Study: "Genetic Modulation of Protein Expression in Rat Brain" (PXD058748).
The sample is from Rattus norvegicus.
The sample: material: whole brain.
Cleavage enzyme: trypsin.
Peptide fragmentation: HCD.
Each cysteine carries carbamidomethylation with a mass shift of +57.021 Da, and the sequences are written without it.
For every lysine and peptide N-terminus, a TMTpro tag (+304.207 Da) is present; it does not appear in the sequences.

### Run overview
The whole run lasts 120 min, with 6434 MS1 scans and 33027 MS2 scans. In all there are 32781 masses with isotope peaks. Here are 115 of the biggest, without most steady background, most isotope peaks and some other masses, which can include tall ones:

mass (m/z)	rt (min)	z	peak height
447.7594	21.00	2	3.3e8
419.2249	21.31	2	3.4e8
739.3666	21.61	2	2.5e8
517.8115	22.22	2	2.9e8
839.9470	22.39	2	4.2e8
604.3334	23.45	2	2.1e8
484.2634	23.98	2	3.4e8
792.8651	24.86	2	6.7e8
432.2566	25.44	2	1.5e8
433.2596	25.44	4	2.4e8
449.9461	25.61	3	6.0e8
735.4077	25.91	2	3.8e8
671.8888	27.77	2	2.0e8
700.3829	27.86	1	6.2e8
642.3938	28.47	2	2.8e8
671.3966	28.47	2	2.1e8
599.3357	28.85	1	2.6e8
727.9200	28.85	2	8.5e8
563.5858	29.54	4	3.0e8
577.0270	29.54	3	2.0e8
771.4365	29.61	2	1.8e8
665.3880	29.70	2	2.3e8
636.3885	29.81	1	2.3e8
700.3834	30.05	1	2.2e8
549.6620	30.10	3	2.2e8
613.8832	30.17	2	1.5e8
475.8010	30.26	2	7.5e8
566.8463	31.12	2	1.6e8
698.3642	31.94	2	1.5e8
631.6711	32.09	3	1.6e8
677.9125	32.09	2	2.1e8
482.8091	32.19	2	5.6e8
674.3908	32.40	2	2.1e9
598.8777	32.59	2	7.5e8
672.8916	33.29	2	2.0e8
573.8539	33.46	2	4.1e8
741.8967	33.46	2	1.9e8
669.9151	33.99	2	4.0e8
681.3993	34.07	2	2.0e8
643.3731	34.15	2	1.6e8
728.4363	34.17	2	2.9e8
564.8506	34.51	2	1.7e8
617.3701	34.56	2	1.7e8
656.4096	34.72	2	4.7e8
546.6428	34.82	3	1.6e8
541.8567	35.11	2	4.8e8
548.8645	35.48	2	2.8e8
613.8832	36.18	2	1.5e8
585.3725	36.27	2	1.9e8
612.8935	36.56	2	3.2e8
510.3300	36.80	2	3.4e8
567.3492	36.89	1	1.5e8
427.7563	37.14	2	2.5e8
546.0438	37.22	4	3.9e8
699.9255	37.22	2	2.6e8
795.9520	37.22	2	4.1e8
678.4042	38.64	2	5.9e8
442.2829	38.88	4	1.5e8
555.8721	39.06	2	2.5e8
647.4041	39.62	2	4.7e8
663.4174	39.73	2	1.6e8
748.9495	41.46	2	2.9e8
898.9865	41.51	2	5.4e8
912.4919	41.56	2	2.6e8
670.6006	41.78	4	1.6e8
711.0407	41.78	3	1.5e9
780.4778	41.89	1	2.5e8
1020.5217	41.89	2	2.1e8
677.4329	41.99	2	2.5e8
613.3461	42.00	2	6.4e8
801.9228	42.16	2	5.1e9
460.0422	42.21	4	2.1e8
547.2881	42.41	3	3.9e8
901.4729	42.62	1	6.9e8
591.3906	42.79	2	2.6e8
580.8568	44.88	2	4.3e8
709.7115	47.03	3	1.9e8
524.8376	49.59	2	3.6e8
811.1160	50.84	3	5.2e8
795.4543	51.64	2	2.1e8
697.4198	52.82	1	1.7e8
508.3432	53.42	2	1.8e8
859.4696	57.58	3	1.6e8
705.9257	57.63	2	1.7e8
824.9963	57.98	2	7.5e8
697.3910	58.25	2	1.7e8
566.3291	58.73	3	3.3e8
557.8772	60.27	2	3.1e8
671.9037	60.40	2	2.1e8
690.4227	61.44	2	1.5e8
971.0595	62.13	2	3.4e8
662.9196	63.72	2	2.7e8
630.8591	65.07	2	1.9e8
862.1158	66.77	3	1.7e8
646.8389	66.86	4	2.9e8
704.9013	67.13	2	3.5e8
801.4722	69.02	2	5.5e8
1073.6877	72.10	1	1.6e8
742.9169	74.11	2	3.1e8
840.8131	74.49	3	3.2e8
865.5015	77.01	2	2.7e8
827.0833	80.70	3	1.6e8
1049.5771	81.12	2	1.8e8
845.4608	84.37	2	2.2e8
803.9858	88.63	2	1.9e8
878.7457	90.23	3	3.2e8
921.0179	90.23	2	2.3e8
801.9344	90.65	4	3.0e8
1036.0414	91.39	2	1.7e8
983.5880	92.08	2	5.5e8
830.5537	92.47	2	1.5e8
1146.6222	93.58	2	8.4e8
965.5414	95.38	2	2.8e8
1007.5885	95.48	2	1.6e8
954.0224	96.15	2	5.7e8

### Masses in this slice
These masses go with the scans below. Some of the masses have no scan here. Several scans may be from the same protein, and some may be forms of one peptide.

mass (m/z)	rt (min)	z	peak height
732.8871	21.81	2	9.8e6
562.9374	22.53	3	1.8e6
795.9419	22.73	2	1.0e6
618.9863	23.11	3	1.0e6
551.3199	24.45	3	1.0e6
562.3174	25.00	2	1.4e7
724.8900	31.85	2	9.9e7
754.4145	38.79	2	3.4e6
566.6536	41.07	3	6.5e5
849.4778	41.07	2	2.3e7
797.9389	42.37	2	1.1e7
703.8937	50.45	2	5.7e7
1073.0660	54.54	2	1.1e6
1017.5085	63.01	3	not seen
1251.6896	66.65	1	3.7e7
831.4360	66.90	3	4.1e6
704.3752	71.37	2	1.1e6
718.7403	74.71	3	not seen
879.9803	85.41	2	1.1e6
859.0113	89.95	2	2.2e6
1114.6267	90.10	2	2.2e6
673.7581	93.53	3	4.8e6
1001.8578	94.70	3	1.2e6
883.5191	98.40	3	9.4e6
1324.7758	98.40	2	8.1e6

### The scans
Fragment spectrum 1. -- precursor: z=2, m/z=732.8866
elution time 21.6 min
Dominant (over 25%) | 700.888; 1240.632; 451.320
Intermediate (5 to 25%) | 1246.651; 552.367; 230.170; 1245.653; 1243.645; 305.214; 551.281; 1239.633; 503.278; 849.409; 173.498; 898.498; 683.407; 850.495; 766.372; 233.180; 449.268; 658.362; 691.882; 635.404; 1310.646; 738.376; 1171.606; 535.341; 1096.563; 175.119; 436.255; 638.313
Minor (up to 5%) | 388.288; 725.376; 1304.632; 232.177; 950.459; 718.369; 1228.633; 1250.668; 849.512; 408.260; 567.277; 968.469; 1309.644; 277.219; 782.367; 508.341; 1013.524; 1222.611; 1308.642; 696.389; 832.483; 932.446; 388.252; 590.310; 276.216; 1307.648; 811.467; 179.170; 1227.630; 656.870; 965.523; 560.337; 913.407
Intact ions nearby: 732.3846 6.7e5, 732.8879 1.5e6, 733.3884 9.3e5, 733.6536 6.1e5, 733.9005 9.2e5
Proposed peptide: M(+15.99)DSQMTK [0.98]
Fragment ions:
- 700.888: precursor-CH4SO++
- 451.320: y1+
- 552.367: y2+
- 305.214: cleaved tag
- 503.278: b2-CH4SO+
- 849.409: b5-CH4SO+
- 898.498: y5+
- 683.407: y3+
- 535.341: y2-NH3+
- 950.459: b6-CH4SO+
- 718.369: b4-CH4SO+
- 567.277: b2+
- 782.367: b4+
- 1013.524: y6+
- 590.310: b3-CH4SO+
- 811.467: y4+
- 913.407: b5+

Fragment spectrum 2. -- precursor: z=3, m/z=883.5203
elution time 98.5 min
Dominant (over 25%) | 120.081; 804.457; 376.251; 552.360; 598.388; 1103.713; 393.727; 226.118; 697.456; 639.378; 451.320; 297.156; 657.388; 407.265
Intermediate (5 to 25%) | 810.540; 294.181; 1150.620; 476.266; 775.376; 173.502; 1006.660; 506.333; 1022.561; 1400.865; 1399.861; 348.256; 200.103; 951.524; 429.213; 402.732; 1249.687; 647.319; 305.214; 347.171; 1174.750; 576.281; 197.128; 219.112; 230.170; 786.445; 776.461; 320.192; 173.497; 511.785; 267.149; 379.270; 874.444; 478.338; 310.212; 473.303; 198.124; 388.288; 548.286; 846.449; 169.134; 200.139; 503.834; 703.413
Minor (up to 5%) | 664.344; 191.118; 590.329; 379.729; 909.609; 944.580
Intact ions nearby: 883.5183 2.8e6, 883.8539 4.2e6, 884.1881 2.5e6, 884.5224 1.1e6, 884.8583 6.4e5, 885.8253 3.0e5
Proposed peptide: APPSFFAQVPQAPPVLVFK [0.99]
Fragment ions:
- 120.081: imm. F
- 804.457: b5+
- 376.251: b1+
- 552.360: y7++
- 598.388: y2+
- 1103.713: y7+
- 226.118: int(PQ)
- 697.456: y3+
- 639.378: b4-H2O+
- 451.320: y1+
- 297.156: int(PQA)
- 657.388: b4+
- 407.265: int(PPVL)
- 810.540: y4+
- 294.181: int(PPV)
- 1150.620: b8+
- 1006.660: y6+
- 506.333: int(PPVLV)
- 1022.561: b7+
- 1400.865: y10+ M+1
- 1399.861: y10+
- 348.256: a1+
- 200.103: int(AQ)
- 951.524: b6+
- 429.213: int(PPSF)
- 1249.687: b9+
- 647.319: int(PPSFFA)
- 305.214: cleaved tag
- 347.171: int(FAQ)
- 1174.750: y8+
- 576.281: int(PPSFF)
- 197.128: int(VP)
- 219.112: int(FA)
- 786.445: b5-H2O+
- 776.461: a5+
- 310.212: int(PVL)
- 473.303: b2+
- 198.124: int(PQ-CO)
- 169.134: int(VP-CO)
- 503.834: y6++
- 191.118: int(FA-CO)
- 590.329: int(PQAPPV)
- 909.609: y5+

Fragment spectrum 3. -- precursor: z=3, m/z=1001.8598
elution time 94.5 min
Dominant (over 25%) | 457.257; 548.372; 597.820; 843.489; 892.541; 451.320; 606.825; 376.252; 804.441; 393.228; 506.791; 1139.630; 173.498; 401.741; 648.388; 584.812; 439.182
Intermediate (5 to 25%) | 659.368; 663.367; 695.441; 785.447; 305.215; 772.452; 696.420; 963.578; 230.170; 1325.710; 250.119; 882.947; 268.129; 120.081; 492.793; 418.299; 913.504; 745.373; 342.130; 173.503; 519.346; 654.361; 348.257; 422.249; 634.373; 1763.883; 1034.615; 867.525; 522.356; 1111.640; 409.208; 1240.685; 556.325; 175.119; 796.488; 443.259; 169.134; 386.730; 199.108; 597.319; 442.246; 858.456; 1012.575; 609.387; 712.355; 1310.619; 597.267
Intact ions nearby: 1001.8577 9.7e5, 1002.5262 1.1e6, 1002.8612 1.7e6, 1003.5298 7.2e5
Proposed peptide: LTEHQVVEPPEDWPALIWQQQR [0.99]
Fragment ions:
- 457.257: b5++
- 393.228: b4++
- 506.791: b6++
- 1139.630: y9+
- 648.388: b3+
- 439.182: int(PPED)
- 785.447: b4+
- 305.215: cleaved tag
- 1325.710: y10+
- 418.299: b1+
- 913.504: b5+
- 745.373: y5+
- 342.130: int(PED)
- 519.346: b2+
- 1763.883: y14+
- 1111.640: b7+
- 1240.685: b8+
- 556.325: b7++
- 175.119: y1+
- 858.456: y6+
- 1012.575: b6+
- 712.355: y11-NH3++

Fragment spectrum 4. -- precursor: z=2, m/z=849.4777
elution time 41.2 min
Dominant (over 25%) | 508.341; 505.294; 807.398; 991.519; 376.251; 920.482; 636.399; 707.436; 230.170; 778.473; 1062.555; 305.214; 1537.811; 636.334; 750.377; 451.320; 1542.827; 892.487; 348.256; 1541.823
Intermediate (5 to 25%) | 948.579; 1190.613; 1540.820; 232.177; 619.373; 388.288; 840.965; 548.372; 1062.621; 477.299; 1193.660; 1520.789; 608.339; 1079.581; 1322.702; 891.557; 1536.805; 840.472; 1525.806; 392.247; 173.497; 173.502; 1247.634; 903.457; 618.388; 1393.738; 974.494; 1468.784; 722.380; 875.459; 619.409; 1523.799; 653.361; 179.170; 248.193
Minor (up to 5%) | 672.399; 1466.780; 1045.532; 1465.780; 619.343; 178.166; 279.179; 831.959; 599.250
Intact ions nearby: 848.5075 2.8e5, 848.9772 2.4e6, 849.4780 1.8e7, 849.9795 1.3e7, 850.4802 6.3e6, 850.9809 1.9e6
Proposed peptide: AEMNGLAAQGK [0.99]
Fragment ions:
- 508.341: y2+
- 505.294: b2+
- 807.398: b5+
- 991.519: b7+
- 376.251: b1+
- 920.482: b6+
- 636.399: y3+
- 707.436: y4+
- 778.473: y5+
- 1062.555: b8+
- 305.214: cleaved tag
- 636.334: b3+
- 750.377: b4+
- 451.320: y1+
- 892.487: a6+
- 348.256: a1+
- 948.579: y7+
- 1190.613: b9+
- 619.373: y3-NH3+
- 840.965: precursor-NH3++
- 1062.621: y8+
- 477.299: a2+
- 1193.660: y9+
- 608.339: a3+
- 1322.702: y10+
- 891.557: y6+
- 840.472: precursor-H2O++
- 1247.634: b10+
- 903.457: b6-NH3+
- 618.388: y3-H2O+
- 974.494: b7-NH3+
- 722.380: a4+
- 1045.532: b8-NH3+

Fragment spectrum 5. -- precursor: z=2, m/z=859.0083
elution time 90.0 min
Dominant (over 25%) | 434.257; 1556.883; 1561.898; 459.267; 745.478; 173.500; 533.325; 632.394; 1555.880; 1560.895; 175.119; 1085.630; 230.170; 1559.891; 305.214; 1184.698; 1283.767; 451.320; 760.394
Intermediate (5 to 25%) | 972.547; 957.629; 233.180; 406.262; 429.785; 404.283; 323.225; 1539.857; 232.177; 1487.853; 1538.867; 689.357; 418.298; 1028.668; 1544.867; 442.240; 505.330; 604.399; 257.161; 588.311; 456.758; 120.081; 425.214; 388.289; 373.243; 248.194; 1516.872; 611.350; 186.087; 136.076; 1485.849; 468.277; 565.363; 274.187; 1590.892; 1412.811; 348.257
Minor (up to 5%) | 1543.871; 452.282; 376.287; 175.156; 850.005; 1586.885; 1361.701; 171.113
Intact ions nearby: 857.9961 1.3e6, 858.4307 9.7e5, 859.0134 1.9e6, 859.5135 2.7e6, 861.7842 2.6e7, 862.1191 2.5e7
Proposed peptide: EVVLLVATEGQVR [0.99]
Fragment ions:
- 434.257: b1+
- 459.267: y4+
- 745.478: b4+
- 533.325: b2+
- 632.394: b3+
- 175.119: y1+
- 1085.630: y10+
- 305.214: cleaved tag
- 1184.698: y11+
- 1283.767: y12+
- 760.394: y7+
- 972.547: y9+
- 957.629: b6+
- 406.262: a1+
- 689.357: y6+
- 1028.668: b7+
- 442.240: y4-NH3+
- 505.330: a2+
- 604.399: a3+
- 257.161: y2-NH3+
- 588.311: y5+
- 186.087: int(GQ)
- 274.187: y2+
- 850.005: precursor-H2O++
- 171.113: int(VA)

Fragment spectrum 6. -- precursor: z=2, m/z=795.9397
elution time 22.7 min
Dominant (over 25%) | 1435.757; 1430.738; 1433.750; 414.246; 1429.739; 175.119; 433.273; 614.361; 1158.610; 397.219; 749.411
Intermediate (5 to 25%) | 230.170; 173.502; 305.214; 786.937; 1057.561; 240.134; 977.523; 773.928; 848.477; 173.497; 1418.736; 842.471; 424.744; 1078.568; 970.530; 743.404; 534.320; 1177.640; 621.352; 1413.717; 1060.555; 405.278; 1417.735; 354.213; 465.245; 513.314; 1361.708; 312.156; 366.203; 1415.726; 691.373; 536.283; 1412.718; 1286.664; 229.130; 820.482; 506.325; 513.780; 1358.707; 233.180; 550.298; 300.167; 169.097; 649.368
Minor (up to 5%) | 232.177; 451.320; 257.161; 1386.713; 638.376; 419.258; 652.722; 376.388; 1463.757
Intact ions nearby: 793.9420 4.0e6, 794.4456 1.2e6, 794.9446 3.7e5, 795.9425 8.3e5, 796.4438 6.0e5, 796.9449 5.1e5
Proposed peptide: QTSQVETVPAAR [0.99]
Fragment ions:
- 414.246: y4+
- 175.119: y1+
- 433.273: b1+
- 614.361: y6+
- 1158.610: y11+
- 397.219: y4-NH3+
- 749.411: b4+
- 305.214: cleaved tag
- 786.937: precursor-H2O++
- 1057.561: y10+
- 240.134: int(PAA)
- 977.523: b6+
- 848.477: b5+
- 842.471: y8+
- 1078.568: b7+
- 970.530: y9+
- 743.404: y7+
- 534.320: b2+
- 1177.640: b8+
- 621.352: b3+
- 1060.555: b7-H2O+
- 405.278: a1+
- 513.314: y5+
- 229.130: y2-NH3+
- 820.482: a5+
- 506.325: a2+
- 300.167: y3-NH3+
- 169.097: int(PA)

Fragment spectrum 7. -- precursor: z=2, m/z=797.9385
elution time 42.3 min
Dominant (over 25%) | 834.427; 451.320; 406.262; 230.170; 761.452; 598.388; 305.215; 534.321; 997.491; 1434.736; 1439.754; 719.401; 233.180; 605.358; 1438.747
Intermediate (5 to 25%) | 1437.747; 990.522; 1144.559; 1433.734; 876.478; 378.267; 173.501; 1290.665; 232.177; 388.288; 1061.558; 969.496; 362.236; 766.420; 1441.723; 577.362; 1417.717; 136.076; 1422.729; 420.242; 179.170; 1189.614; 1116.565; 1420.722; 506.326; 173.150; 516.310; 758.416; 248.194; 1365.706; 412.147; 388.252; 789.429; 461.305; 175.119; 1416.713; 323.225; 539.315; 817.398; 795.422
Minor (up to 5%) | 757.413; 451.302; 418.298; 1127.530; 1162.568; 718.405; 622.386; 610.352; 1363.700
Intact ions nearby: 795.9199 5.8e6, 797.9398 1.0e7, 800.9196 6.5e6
Proposed peptide: TQANDYFK [0.99]
Fragment ions:
- 834.427: b5+
- 451.320: y1+
- 406.262: b1+
- 761.452: y3+
- 598.388: y2+
- 305.215: cleaved tag
- 534.321: b2+
- 997.491: b6+
- 719.401: b4+
- 605.358: b3+
- 990.522: y5+
- 1144.559: b7+
- 876.478: y4+
- 378.267: a1+
- 1061.558: y6+
- 969.496: a6+
- 577.362: a3+
- 136.076: imm. Y
- 1189.614: y7+
- 1116.565: a7+
- 506.326: a2+
- 516.310: b2-H2O+
- 789.429: precursor-NH3++
- 817.398: b5-NH3+
- 1127.530: b7-NH3+

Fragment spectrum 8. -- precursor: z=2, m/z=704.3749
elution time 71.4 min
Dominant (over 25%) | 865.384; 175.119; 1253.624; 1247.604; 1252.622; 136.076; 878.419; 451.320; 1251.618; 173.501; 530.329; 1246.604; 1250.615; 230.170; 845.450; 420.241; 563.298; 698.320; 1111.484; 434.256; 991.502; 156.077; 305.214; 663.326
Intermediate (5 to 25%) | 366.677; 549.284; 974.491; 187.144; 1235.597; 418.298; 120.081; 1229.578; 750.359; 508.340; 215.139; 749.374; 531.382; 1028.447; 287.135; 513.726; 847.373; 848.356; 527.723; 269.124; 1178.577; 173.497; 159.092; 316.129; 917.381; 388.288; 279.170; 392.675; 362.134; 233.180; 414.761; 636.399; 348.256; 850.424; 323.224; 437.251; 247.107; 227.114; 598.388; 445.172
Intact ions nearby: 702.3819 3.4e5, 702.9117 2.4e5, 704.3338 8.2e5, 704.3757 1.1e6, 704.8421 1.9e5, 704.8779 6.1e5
Proposed peptide: EEWELLER [0.80]; or something else [0.20]
Fragment ions:
- 175.119: y1+
- 878.419: b4+
- 530.329: y4+
- 845.450: y6+
- 563.298: b2+
- 434.256: b1+
- 991.502: b5+
- 305.214: cleaved tag
- 974.491: y7+
- 749.374: b3+
- 287.135: y2-NH3+
- 159.092: imm. W
- 850.424: a4+
- 445.172: int(EWE)

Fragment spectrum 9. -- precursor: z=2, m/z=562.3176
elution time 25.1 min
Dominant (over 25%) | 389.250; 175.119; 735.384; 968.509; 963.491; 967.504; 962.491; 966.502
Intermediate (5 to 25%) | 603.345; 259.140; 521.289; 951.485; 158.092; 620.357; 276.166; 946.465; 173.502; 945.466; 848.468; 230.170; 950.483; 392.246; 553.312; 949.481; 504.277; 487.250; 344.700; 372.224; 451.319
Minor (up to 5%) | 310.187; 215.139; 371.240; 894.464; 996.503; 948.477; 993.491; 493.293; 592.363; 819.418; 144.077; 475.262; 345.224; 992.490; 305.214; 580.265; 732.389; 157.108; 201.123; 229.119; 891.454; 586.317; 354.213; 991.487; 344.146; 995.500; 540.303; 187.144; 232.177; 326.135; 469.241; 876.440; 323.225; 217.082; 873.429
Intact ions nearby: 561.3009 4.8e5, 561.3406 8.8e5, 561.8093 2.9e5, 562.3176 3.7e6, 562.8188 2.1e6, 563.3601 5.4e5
Proposed peptide: SEVDLTR [0.99]
Fragment ions:
- 389.250: y3+
- 175.119: y1+
- 735.384: b4+
- 603.345: y5+
- 259.140: y2-NH3+
- 521.289: b2+
- 158.092: y1-NH3+
- 620.357: b3+
- 276.166: y2+
- 848.468: b5+
- 392.246: b1+
- 553.312: precursor-H2O++
- 504.277: y4+
- 487.250: y4-NH3+
- 372.224: y3-NH3+
- 215.139: int(LT)
- 371.240: y3-H2O+
- 493.293: a2+
- 592.363: a3+
- 305.214: cleaved tag
- 732.389: y6+
- 157.108: y1-H2O+
- 201.123: int(EV-CO)
- 229.119: int(EV)
- 586.317: y5-NH3+
- 344.146: int(EVD)
- 187.144: int(LT-CO)
- 326.135: int(EVD-H2O)

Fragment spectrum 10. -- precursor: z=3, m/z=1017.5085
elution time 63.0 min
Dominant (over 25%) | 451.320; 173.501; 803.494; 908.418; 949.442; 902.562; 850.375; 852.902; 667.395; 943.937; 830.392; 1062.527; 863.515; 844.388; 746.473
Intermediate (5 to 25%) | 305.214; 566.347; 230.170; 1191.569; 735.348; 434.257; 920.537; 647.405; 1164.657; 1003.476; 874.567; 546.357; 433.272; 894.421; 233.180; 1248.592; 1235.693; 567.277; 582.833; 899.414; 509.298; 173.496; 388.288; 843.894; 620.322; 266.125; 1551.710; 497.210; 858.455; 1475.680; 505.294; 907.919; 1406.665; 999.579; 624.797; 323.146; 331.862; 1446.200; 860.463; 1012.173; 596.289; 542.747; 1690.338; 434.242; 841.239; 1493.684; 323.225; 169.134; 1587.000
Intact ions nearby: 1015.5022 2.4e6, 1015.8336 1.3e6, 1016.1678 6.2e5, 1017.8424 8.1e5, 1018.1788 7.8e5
Proposed peptide: EADDDVIEGASSGHQAFPGPVTDK [0.99]
Fragment ions:
- 451.320: y1+
- 908.418: b15++
- 949.442: b6+
- 850.375: b5+
- 667.395: y3+
- 943.937: b16++
- 1062.527: b7+
- 863.515: y5+
- 844.388: b14++
- 305.214: cleaved tag
- 566.347: y2+
- 1191.569: b8+
- 735.348: b4+
- 434.257: b1+
- 920.537: y6+
- 1164.657: y8+
- 1248.592: b9+
- 1235.693: y9+
- 567.277: int(PGPVTD)
- 582.833: y8++
- 899.414: b15-H2O++
- 509.298: y7++
- 620.322: b3+
- 266.125: int(HQ)
- 1475.680: b12-H2O+
- 505.294: b2+
- 1406.665: b11+
- 999.579: y7-H2O+
- 323.146: int(GHQ)
- 1493.684: b12+

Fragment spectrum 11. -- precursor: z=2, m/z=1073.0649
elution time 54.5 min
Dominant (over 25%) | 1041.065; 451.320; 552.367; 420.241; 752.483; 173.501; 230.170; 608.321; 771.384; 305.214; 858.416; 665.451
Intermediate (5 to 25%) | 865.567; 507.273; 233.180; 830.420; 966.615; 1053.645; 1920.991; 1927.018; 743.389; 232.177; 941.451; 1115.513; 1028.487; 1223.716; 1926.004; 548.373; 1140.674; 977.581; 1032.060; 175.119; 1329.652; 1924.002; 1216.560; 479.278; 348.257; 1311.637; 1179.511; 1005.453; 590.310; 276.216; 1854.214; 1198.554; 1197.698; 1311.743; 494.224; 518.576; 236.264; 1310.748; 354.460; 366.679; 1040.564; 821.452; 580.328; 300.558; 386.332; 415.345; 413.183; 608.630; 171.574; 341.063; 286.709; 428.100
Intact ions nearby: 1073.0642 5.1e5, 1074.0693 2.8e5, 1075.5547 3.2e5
Proposed peptide: DSTYSM(+15.99)SSTLSLTK [0.99]
Fragment ions:
- 1041.065: precursor-CH4SO++
- 451.320: y1+
- 552.367: y2+
- 420.241: b1+
- 752.483: y4+
- 608.321: b3+
- 771.384: b4+
- 305.214: cleaved tag
- 858.416: b5+
- 665.451: y3+
- 865.567: y5+
- 507.273: b2+
- 830.420: a5+
- 966.615: y6+
- 1053.645: y7+
- 743.389: a4+
- 941.451: b6-CH4SO+
- 1115.513: b8-CH4SO+
- 1028.487: b7-CH4SO+
- 1223.716: y9-CH4SO+
- 1140.674: y8+
- 1329.652: b10-CH4SO+
- 1216.560: b9-CH4SO+
- 479.278: a2+
- 1179.511: b8+
- 1005.453: b6+
- 590.310: b3-H2O+
- 1311.743: y10-CH4SO+ M+1
- 1310.748: y10-CH4SO+
- 580.328: a3+

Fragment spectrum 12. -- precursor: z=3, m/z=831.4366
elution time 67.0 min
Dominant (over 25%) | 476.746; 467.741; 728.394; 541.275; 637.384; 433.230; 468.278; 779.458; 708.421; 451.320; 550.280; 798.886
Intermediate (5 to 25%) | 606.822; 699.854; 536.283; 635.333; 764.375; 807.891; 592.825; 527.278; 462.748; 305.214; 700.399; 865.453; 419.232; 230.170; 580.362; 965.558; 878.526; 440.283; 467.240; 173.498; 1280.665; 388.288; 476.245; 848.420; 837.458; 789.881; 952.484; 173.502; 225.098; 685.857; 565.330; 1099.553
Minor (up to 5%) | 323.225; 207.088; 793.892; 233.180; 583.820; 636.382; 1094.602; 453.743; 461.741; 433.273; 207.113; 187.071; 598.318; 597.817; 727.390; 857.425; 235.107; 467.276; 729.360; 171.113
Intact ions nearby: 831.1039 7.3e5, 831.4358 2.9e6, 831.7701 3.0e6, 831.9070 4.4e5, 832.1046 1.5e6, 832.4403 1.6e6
Proposed peptide: YPYHSFIGEESVAAGEK [0.99]
Fragment ions:
- 476.746: b5++
- 467.741: b5-H2O++
- 728.394: b3+
- 541.275: b6-H2O++
- 637.384: y3+
- 433.230: b4++
- 468.278: b1+
- 779.458: y5+
- 708.421: y4+
- 451.320: y1+
- 550.280: b6++
- 798.886: b11-H2O++
- 606.822: b7++
- 699.854: b9++
- 635.333: b8++
- 764.375: b10++
- 807.891: b11++
- 305.214: cleaved tag
- 700.399: a3+
- 865.453: b4+
- 580.362: y2+
- 965.558: y7+
- 878.526: y6+
- 440.283: a1+
- 1280.665: y10+
- 848.420: b12-H2O++
- 837.458: a4+
- 952.484: b5+
- 225.098: int(HS)
- 565.330: b2+
- 1099.553: b6+
- 207.088: int(HS-H2O)
- 1094.602: y8+
- 207.113: int(SF-CO)
- 187.071: int(GE)
- 598.318: b7-H2O++ M+1
- 597.817: b7-H2O++
- 857.425: b12++
- 235.107: int(SF)
- 171.113: int(IG)

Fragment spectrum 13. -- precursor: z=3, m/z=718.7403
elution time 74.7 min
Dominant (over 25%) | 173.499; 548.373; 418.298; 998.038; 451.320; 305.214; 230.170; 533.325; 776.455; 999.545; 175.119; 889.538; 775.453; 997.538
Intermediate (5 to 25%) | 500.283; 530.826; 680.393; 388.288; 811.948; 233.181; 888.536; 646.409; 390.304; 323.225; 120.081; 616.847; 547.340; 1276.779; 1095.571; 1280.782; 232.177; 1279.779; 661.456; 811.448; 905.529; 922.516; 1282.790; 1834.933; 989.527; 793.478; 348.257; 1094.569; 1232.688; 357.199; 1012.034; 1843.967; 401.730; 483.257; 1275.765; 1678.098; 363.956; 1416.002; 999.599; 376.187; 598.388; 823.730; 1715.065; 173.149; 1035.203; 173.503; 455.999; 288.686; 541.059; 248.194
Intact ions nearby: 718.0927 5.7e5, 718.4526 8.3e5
Proposed peptide: LDFLEGDQKPVER [0.90]
Fragment ions:
- 418.298: b1+
- 305.214: cleaved tag
- 533.325: b2+
- 175.119: y1+
- 500.283: y4+
- 530.826: y6++
- 680.393: b3+
- 811.948: y11++ M+1
- 390.304: a1+
- 120.081: imm. F
- 616.847: y8++
- 811.448: y11++
- 922.516: b5+
- 793.478: b4+
- 1094.569: b7+
- 1232.688: y8+
- 483.257: y4-NH3+
- 376.187: int(DFL)

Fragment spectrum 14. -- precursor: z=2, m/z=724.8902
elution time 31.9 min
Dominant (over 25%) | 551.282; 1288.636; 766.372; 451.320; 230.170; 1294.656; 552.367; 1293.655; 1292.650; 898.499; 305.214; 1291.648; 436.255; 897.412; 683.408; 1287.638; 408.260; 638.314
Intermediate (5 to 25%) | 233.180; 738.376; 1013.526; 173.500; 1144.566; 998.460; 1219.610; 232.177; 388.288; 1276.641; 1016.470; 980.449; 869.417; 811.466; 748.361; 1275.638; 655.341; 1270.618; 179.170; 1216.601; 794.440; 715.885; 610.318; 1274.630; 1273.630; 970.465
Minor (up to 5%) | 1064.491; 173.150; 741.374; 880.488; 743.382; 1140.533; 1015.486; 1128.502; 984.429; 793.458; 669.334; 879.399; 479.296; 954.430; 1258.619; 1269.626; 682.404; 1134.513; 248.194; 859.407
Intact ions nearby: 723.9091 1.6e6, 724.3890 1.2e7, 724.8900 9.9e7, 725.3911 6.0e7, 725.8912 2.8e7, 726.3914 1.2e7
Relative to scan 1, the neutral mass is about 15.99 Da lighter. The peaks in common include scan 1's y1+, y2+, y3+, y4+, y5+ and y6+. Moved by the same mass: that scan's b2+ to 551.282, b4+ to 766.372, b5+ to 897.412.
Proposed peptide: MDSQMTK [0.99]
Fragment ions:
- 551.282: b2+
- 766.372: b4+
- 451.320: y1+
- 552.367: y2+
- 898.499: y5+
- 305.214: cleaved tag
- 436.255: b1+
- 897.412: b5+
- 683.408: y3+
- 408.260: a1+
- 638.314: b3+
- 738.376: a4+
- 1013.526: y6+
- 998.460: b6+
- 980.449: b6-H2O+
- 869.417: a5+
- 811.466: y4+
- 748.361: b4-H2O+
- 794.440: y4-NH3+
- 715.885: precursor-H2O++
- 610.318: a3+
- 970.465: a6+
- 880.488: y5-H2O+
- 793.458: y4-H2O+
- 879.399: b5-H2O+

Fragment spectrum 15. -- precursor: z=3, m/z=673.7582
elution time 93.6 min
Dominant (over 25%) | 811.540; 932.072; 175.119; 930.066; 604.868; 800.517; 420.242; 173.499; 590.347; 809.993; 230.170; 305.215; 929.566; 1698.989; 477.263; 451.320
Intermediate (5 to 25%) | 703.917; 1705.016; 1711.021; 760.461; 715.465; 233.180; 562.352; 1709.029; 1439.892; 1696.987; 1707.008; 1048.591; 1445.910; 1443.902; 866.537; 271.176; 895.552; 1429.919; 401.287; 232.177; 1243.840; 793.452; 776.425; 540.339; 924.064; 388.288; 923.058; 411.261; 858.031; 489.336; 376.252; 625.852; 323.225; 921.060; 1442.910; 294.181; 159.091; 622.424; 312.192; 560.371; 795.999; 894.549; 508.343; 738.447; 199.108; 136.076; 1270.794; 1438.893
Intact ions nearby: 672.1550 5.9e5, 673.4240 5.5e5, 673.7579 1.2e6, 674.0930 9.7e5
Proposed peptide: DGIWKPTLVILR [0.99]
Fragment ions:
- 811.540: y7+
- 175.119: y1+
- 604.868: b5++
- 800.517: y11++
- 420.242: b1+
- 590.347: b3+
- 809.993: b9++
- 305.215: cleaved tag
- 477.263: b2+
- 703.917: b7++
- 760.461: b8++
- 715.465: y9++
- 562.352: a3+
- 866.537: b10++
- 271.176: y2-NH3+
- 1429.919: y9+
- 401.287: y3+
- 1243.840: y8+
- 776.425: b4+
- 411.261: int(PTLV)
- 858.031: b10-NH3++
- 294.181: int(PTL-H2O)
- 159.091: imm. W
- 622.424: y8++
- 312.192: int(PTL)
- 199.108: int(PT)

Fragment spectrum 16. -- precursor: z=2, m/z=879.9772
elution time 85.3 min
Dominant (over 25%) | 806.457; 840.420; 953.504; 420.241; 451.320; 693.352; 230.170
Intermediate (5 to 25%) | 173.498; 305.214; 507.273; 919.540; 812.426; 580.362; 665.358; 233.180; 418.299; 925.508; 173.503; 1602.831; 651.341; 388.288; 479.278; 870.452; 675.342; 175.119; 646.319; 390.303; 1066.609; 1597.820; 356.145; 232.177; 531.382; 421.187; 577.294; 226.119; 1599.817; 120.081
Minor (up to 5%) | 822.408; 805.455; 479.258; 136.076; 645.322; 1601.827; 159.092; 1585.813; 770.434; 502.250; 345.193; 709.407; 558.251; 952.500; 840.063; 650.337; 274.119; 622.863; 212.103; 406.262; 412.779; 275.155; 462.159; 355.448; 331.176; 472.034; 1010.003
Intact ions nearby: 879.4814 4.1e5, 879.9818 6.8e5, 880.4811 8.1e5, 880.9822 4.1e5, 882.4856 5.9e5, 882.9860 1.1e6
Proposed peptide: DSWFLPEEK [0.99]
Fragment ions:
- 806.457: y4+
- 840.420: b4+
- 953.504: b5+
- 420.241: b1+
- 451.320: y1+
- 693.352: b3+
- 305.214: cleaved tag
- 507.273: b2+
- 919.540: y5+
- 812.426: a4+
- 580.362: y2+
- 665.358: a3+
- 925.508: a5+
- 479.278: a2+
- 675.342: b3-H2O+
- 1066.609: y6+
- 356.145: int(PEE)
- 421.187: int(SWF)
- 120.081: imm. F
- 822.408: b4-H2O+
- 159.092: imm. W
- 709.407: y3+
- 274.119: int(SW)

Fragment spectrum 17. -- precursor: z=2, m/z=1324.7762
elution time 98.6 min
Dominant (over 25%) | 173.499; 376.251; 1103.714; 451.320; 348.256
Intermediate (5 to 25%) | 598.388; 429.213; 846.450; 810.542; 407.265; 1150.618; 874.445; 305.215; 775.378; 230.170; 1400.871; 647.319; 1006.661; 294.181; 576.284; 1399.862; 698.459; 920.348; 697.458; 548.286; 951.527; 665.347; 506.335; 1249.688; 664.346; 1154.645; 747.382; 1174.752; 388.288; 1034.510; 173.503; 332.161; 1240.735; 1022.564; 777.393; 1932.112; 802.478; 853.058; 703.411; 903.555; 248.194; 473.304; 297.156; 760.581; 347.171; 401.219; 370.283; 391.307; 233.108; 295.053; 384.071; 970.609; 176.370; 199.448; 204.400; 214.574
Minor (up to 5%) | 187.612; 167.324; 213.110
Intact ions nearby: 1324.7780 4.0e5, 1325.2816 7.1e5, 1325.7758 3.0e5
Same neutral mass as scan 2, in a different charge state and at about the same time. The peaks in common include scan 2's y1+, y2+, y3+, y4+, y6+, y7+, y8+ and y10+.
Proposed peptide: APPSFFAQVPQAPPVLVFK [0.99]
Fragment ions:
- 376.251: b1+
- 1103.714: y7+
- 451.320: y1+
- 348.256: a1+
- 598.388: y2+
- 429.213: int(PPSF)
- 810.542: y4+
- 407.265: int(PPVL)
- 1150.618: b8+
- 305.215: cleaved tag
- 1400.871: y10+ M+1
- 647.319: int(PPSFFA)
- 1006.661: y6+
- 294.181: int(PPV)
- 576.284: int(PPSFF)
- 1399.862: y10+
- 697.458: y3+
- 951.527: b6+
- 506.335: int(PPVLV)
- 1249.688: b9+
- 1174.752: y8+
- 332.161: int(PSF)
- 1022.564: b7+
- 473.304: b2+
- 297.156: int(PQA)
- 347.171: int(FAQ)

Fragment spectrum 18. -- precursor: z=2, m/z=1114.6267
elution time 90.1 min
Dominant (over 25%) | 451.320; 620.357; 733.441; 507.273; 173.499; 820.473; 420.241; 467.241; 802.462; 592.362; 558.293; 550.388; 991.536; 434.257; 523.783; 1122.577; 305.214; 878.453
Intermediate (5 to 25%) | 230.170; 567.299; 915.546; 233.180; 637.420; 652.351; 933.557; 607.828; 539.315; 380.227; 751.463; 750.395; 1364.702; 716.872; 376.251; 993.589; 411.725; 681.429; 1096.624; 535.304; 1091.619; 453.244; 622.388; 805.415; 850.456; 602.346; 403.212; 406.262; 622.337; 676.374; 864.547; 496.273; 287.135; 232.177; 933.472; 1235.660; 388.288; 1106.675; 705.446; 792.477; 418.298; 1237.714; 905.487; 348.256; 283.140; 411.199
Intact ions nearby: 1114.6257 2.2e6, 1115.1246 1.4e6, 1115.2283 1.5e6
Proposed peptide: ETSQQLMIELNSVK [0.99]
Fragment ions:
- 451.320: y1+
- 550.388: y2+
- 991.536: b6+
- 434.257: b1+
- 1122.577: b7+
- 305.214: cleaved tag
- 878.453: b5+
- 637.420: y3+
- 751.463: y4+
- 750.395: b4+
- 1364.702: b9+
- 993.589: y6+
- 535.304: b2+
- 850.456: a5+
- 406.262: a1+
- 622.337: b3+
- 864.547: y5+
- 1235.660: b8+
- 1106.675: y7+
- 1237.714: y8+

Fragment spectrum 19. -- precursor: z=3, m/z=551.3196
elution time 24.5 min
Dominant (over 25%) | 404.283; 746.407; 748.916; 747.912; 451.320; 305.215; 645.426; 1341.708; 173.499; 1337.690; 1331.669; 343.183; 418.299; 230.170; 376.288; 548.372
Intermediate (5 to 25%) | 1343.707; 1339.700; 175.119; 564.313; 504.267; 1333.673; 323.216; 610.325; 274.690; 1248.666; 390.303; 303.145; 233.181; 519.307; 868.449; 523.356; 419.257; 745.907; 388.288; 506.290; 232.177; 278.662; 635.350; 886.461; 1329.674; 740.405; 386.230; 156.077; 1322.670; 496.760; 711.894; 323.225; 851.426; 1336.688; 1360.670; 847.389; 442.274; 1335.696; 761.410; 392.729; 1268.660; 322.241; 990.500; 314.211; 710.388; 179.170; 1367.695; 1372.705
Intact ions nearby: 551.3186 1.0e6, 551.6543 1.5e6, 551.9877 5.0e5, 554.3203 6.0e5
Proposed peptide: VCASERPPK [0.99]
Fragment ions:
- 404.283: b1+
- 451.320: y1+
- 305.215: cleaved tag
- 645.426: y3+
- 376.288: a1+
- 548.372: y2+
- 564.313: b2+
- 504.267: b6++
- 323.216: y3++
- 274.690: y2++
- 1248.666: y8+
- 635.350: b3+
- 851.426: b5+
- 990.500: b6-NH3+

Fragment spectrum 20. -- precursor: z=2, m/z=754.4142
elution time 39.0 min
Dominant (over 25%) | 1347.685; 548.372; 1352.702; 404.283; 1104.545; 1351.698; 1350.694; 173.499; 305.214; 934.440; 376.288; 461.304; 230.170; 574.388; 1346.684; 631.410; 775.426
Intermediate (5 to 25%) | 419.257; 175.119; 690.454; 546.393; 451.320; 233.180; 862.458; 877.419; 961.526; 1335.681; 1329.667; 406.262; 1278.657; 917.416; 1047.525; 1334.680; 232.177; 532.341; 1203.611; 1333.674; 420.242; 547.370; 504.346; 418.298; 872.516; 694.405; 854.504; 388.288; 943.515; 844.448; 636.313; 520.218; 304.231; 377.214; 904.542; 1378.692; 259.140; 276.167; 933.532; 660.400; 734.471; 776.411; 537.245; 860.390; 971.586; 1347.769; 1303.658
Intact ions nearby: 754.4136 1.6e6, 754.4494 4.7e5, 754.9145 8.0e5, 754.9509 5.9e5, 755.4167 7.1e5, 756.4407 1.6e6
Proposed peptide: VGIGPGSVCTTR [0.99]
Fragment ions:
- 404.283: b1+
- 1104.545: y11+
- 305.214: cleaved tag
- 934.440: y9+
- 376.288: a1+
- 461.304: b2+
- 574.388: b3+
- 631.410: b4+
- 175.119: y1+
- 546.393: a3+
- 877.419: y8+
- 917.416: y9-NH3+
- 1047.525: y10+
- 872.516: b7+
- 854.504: b7-H2O+
- 636.313: y5+
- 520.218: y4-NH3+
- 377.214: y3+
- 259.140: y2-NH3+
- 276.167: y2+
- 537.245: y4+
- 860.390: y8-NH3+
- 971.586: b8+
Probable co-eluting peptide: NIQDSVPK/2 at m/z 754.95, with y1+ 451.320, b2+ 532.341, y2+ 548.372, b3+ 660.400, y4+ 734.471, b4+ 775.426, b5+ 862.458, b6+ 961.526

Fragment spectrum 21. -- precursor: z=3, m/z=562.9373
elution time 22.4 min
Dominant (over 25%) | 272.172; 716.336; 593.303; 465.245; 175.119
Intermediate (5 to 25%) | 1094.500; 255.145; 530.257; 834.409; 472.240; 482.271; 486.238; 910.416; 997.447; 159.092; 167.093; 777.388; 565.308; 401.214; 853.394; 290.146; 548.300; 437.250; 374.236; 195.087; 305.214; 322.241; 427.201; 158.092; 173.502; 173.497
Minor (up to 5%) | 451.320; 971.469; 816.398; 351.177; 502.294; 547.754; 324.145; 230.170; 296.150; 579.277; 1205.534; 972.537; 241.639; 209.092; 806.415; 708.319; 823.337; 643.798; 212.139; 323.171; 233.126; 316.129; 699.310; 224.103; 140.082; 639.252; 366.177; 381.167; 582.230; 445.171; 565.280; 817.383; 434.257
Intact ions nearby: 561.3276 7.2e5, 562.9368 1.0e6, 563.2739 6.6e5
Proposed peptide: CQPSGHWEEPR [0.99]
Fragment ions:
- 272.172: y2+
- 716.336: y5+
- 593.303: b2+
- 465.245: b1+
- 175.119: y1+
- 1094.500: y9+
- 255.145: y2-NH3+
- 530.257: y4+
- 834.409: b5+
- 486.238: b6++
- 910.416: y7+
- 997.447: y8+
- 159.092: imm. W
- 167.093: int(GH-CO)
- 777.388: b4+
- 565.308: a2+
- 401.214: y3+
- 853.394: y6+
- 437.250: a1+
- 195.087: int(GH)
- 305.214: cleaved tag
- 427.201: y6++
- 158.092: y1-NH3+
- 971.469: b6+
- 816.398: b5-H2O+
- 547.754: y9++
- 324.145: int(HW)
- 296.150: int(HW-CO)
- 579.277: b7++
- 1205.534: y10-NH3+
- 806.415: a5+
- 708.319: b9++
- 643.798: b8++
- 316.129: int(WE)
- 699.310: y5-NH3+
- 381.167: int(GHW)
- 582.230: int(HWEE)
- 445.171: int(WEE)
- 817.383: b5-NH3+

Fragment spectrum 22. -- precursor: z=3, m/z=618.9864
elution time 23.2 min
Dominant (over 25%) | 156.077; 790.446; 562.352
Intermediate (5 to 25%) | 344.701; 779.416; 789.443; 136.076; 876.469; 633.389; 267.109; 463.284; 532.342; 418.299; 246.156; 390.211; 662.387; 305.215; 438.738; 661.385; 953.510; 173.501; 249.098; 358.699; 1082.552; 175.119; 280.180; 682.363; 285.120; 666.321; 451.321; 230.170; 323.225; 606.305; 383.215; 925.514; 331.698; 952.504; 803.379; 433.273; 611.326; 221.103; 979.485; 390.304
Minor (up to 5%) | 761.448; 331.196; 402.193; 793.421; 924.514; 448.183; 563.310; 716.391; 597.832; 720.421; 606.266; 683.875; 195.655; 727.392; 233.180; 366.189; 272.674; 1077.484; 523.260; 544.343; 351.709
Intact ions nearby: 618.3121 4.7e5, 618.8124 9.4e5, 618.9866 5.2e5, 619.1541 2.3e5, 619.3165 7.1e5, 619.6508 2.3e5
Proposed peptide: GTVACGEPPAVEHAR [0.99]
Fragment ions:
- 562.352: b3+
- 779.416: y7+
- 876.469: y8+
- 633.389: b4+
- 463.284: b2+
- 246.156: y2+
- 390.211: y7++
- 305.215: cleaved tag
- 438.738: y8++
- 175.119: y1+
- 682.363: y6+
- 383.215: y3+
- 611.326: y5+
- 979.485: b7+
- 793.421: b5+
- 366.189: y3-NH3+
- 523.260: y10-NH3++
- 544.343: b3-H2O+

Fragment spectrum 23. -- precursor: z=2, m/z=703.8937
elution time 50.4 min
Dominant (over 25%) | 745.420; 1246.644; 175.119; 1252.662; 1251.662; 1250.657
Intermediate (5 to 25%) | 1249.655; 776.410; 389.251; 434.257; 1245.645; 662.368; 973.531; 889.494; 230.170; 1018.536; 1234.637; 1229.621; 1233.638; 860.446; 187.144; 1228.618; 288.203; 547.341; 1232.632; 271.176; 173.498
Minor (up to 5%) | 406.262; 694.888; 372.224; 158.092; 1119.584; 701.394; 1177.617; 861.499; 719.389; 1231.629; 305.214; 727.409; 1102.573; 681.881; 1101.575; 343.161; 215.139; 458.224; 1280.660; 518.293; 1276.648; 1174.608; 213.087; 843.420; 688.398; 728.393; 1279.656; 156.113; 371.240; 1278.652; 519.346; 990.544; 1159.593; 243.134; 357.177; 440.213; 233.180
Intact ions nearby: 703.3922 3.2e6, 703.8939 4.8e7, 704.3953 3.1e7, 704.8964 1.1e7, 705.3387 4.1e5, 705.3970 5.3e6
Proposed peptide: EIDGGLETIR [0.99]
Fragment ions:
- 745.420: y7+
- 175.119: y1+
- 776.410: b5+
- 389.251: y3+
- 434.257: b1+
- 662.368: b3+
- 973.531: y9+
- 889.494: b6+
- 1018.536: b7+
- 860.446: y8+
- 187.144: int(TI-CO)
- 288.203: y2+
- 547.341: b2+
- 271.176: y2-NH3+
- 406.262: a1+
- 694.888: precursor-H2O++
- 372.224: y3-NH3+
- 158.092: y1-NH3+
- 1119.584: b8+
- 861.499: a6+
- 719.389: b4+
- 305.214: cleaved tag
- 727.409: y7-H2O+
- 1102.573: b8-H2O+ M+1
- 1101.575: b8-H2O+
- 343.161: int(IDGG)
- 215.139: int(TI)
- 518.293: y4+
- 843.420: y8-NH3+
- 688.398: y6+
- 728.393: y7-NH3+
- 371.240: y3-H2O+
- 519.346: a2+
- 990.544: a7+
- 243.134: int(LE)
- 357.177: int(GGLE)

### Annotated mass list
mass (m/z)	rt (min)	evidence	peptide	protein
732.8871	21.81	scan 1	M(+15.99)DSQMTK	Stx1b
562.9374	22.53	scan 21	CQPSGHWEEPR	a variant or close relative of Acan
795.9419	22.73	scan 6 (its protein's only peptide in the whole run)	QTSQVETVPAAR	Unc80 (rests on one peptide)
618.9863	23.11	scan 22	GTVACGEPPAVEHAR	Acan
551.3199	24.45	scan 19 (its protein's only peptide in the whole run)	VCASERPPK	Usp13 (rests on one peptide)
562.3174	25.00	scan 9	SEVDLTR	Gmpr2
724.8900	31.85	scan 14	MDSQMTK	Stx1b
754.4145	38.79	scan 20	VGIGPGSVCTTR	Gmpr2
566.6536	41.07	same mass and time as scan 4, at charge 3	AEMNGLAAQGK	Aldoc
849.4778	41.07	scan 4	AEMNGLAAQGK	Aldoc
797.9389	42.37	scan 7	TQANDYFK	Ppp5c
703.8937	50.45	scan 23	EIDGGLETIR	Etfb
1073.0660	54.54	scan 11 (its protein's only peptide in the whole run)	DSTYSM(+15.99)SSTLSLTK	Ig kappa chain C region, A allele (P01836) (rests on one peptide)
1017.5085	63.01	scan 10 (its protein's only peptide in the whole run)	EADDDVIEGASSGHQAFPGPVTDK	Lbhd2 (rests on one peptide)
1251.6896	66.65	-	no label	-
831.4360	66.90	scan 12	YPYHSFIGEESVAAGEK	Lithium-sensitive myo-inositol monophosphatase A1 (P97618)
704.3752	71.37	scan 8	EEWELLER (uncertain)	Vwa5al1, if the peptide is right
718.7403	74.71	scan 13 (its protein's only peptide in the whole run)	LDFLEGDQKPVER	Ebna1bp2 (rests on one peptide)
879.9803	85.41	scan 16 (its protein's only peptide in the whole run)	DSWFLPEEK	Gprasp1 (rests on one peptide)
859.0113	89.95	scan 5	EVVLLVATEGQVR	Acan
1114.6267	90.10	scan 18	ETSQQLMIELNSVK	Eea1
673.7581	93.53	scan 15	DGIWKPTLVILR	Arpc1a
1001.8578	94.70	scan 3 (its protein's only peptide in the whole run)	LTEHQVVEPPEDWPALIWQQQR	Edc4 (rests on one peptide)
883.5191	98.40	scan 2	APPSFFAQVPQAPPVLVFK	Got1
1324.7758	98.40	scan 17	APPSFFAQVPQAPPVLVFK	Got1

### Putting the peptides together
- Scans 5, 21 and 22: 3 peptides of Aggrecan core protein (Acan, P07897) or of its close relatives.
- Scans 9 and 20: 2 peptides of GMP reductase (Gmpr2, A0A0G2JX25). These scans cover residues 28-34 and 178-189 of its 348 residues.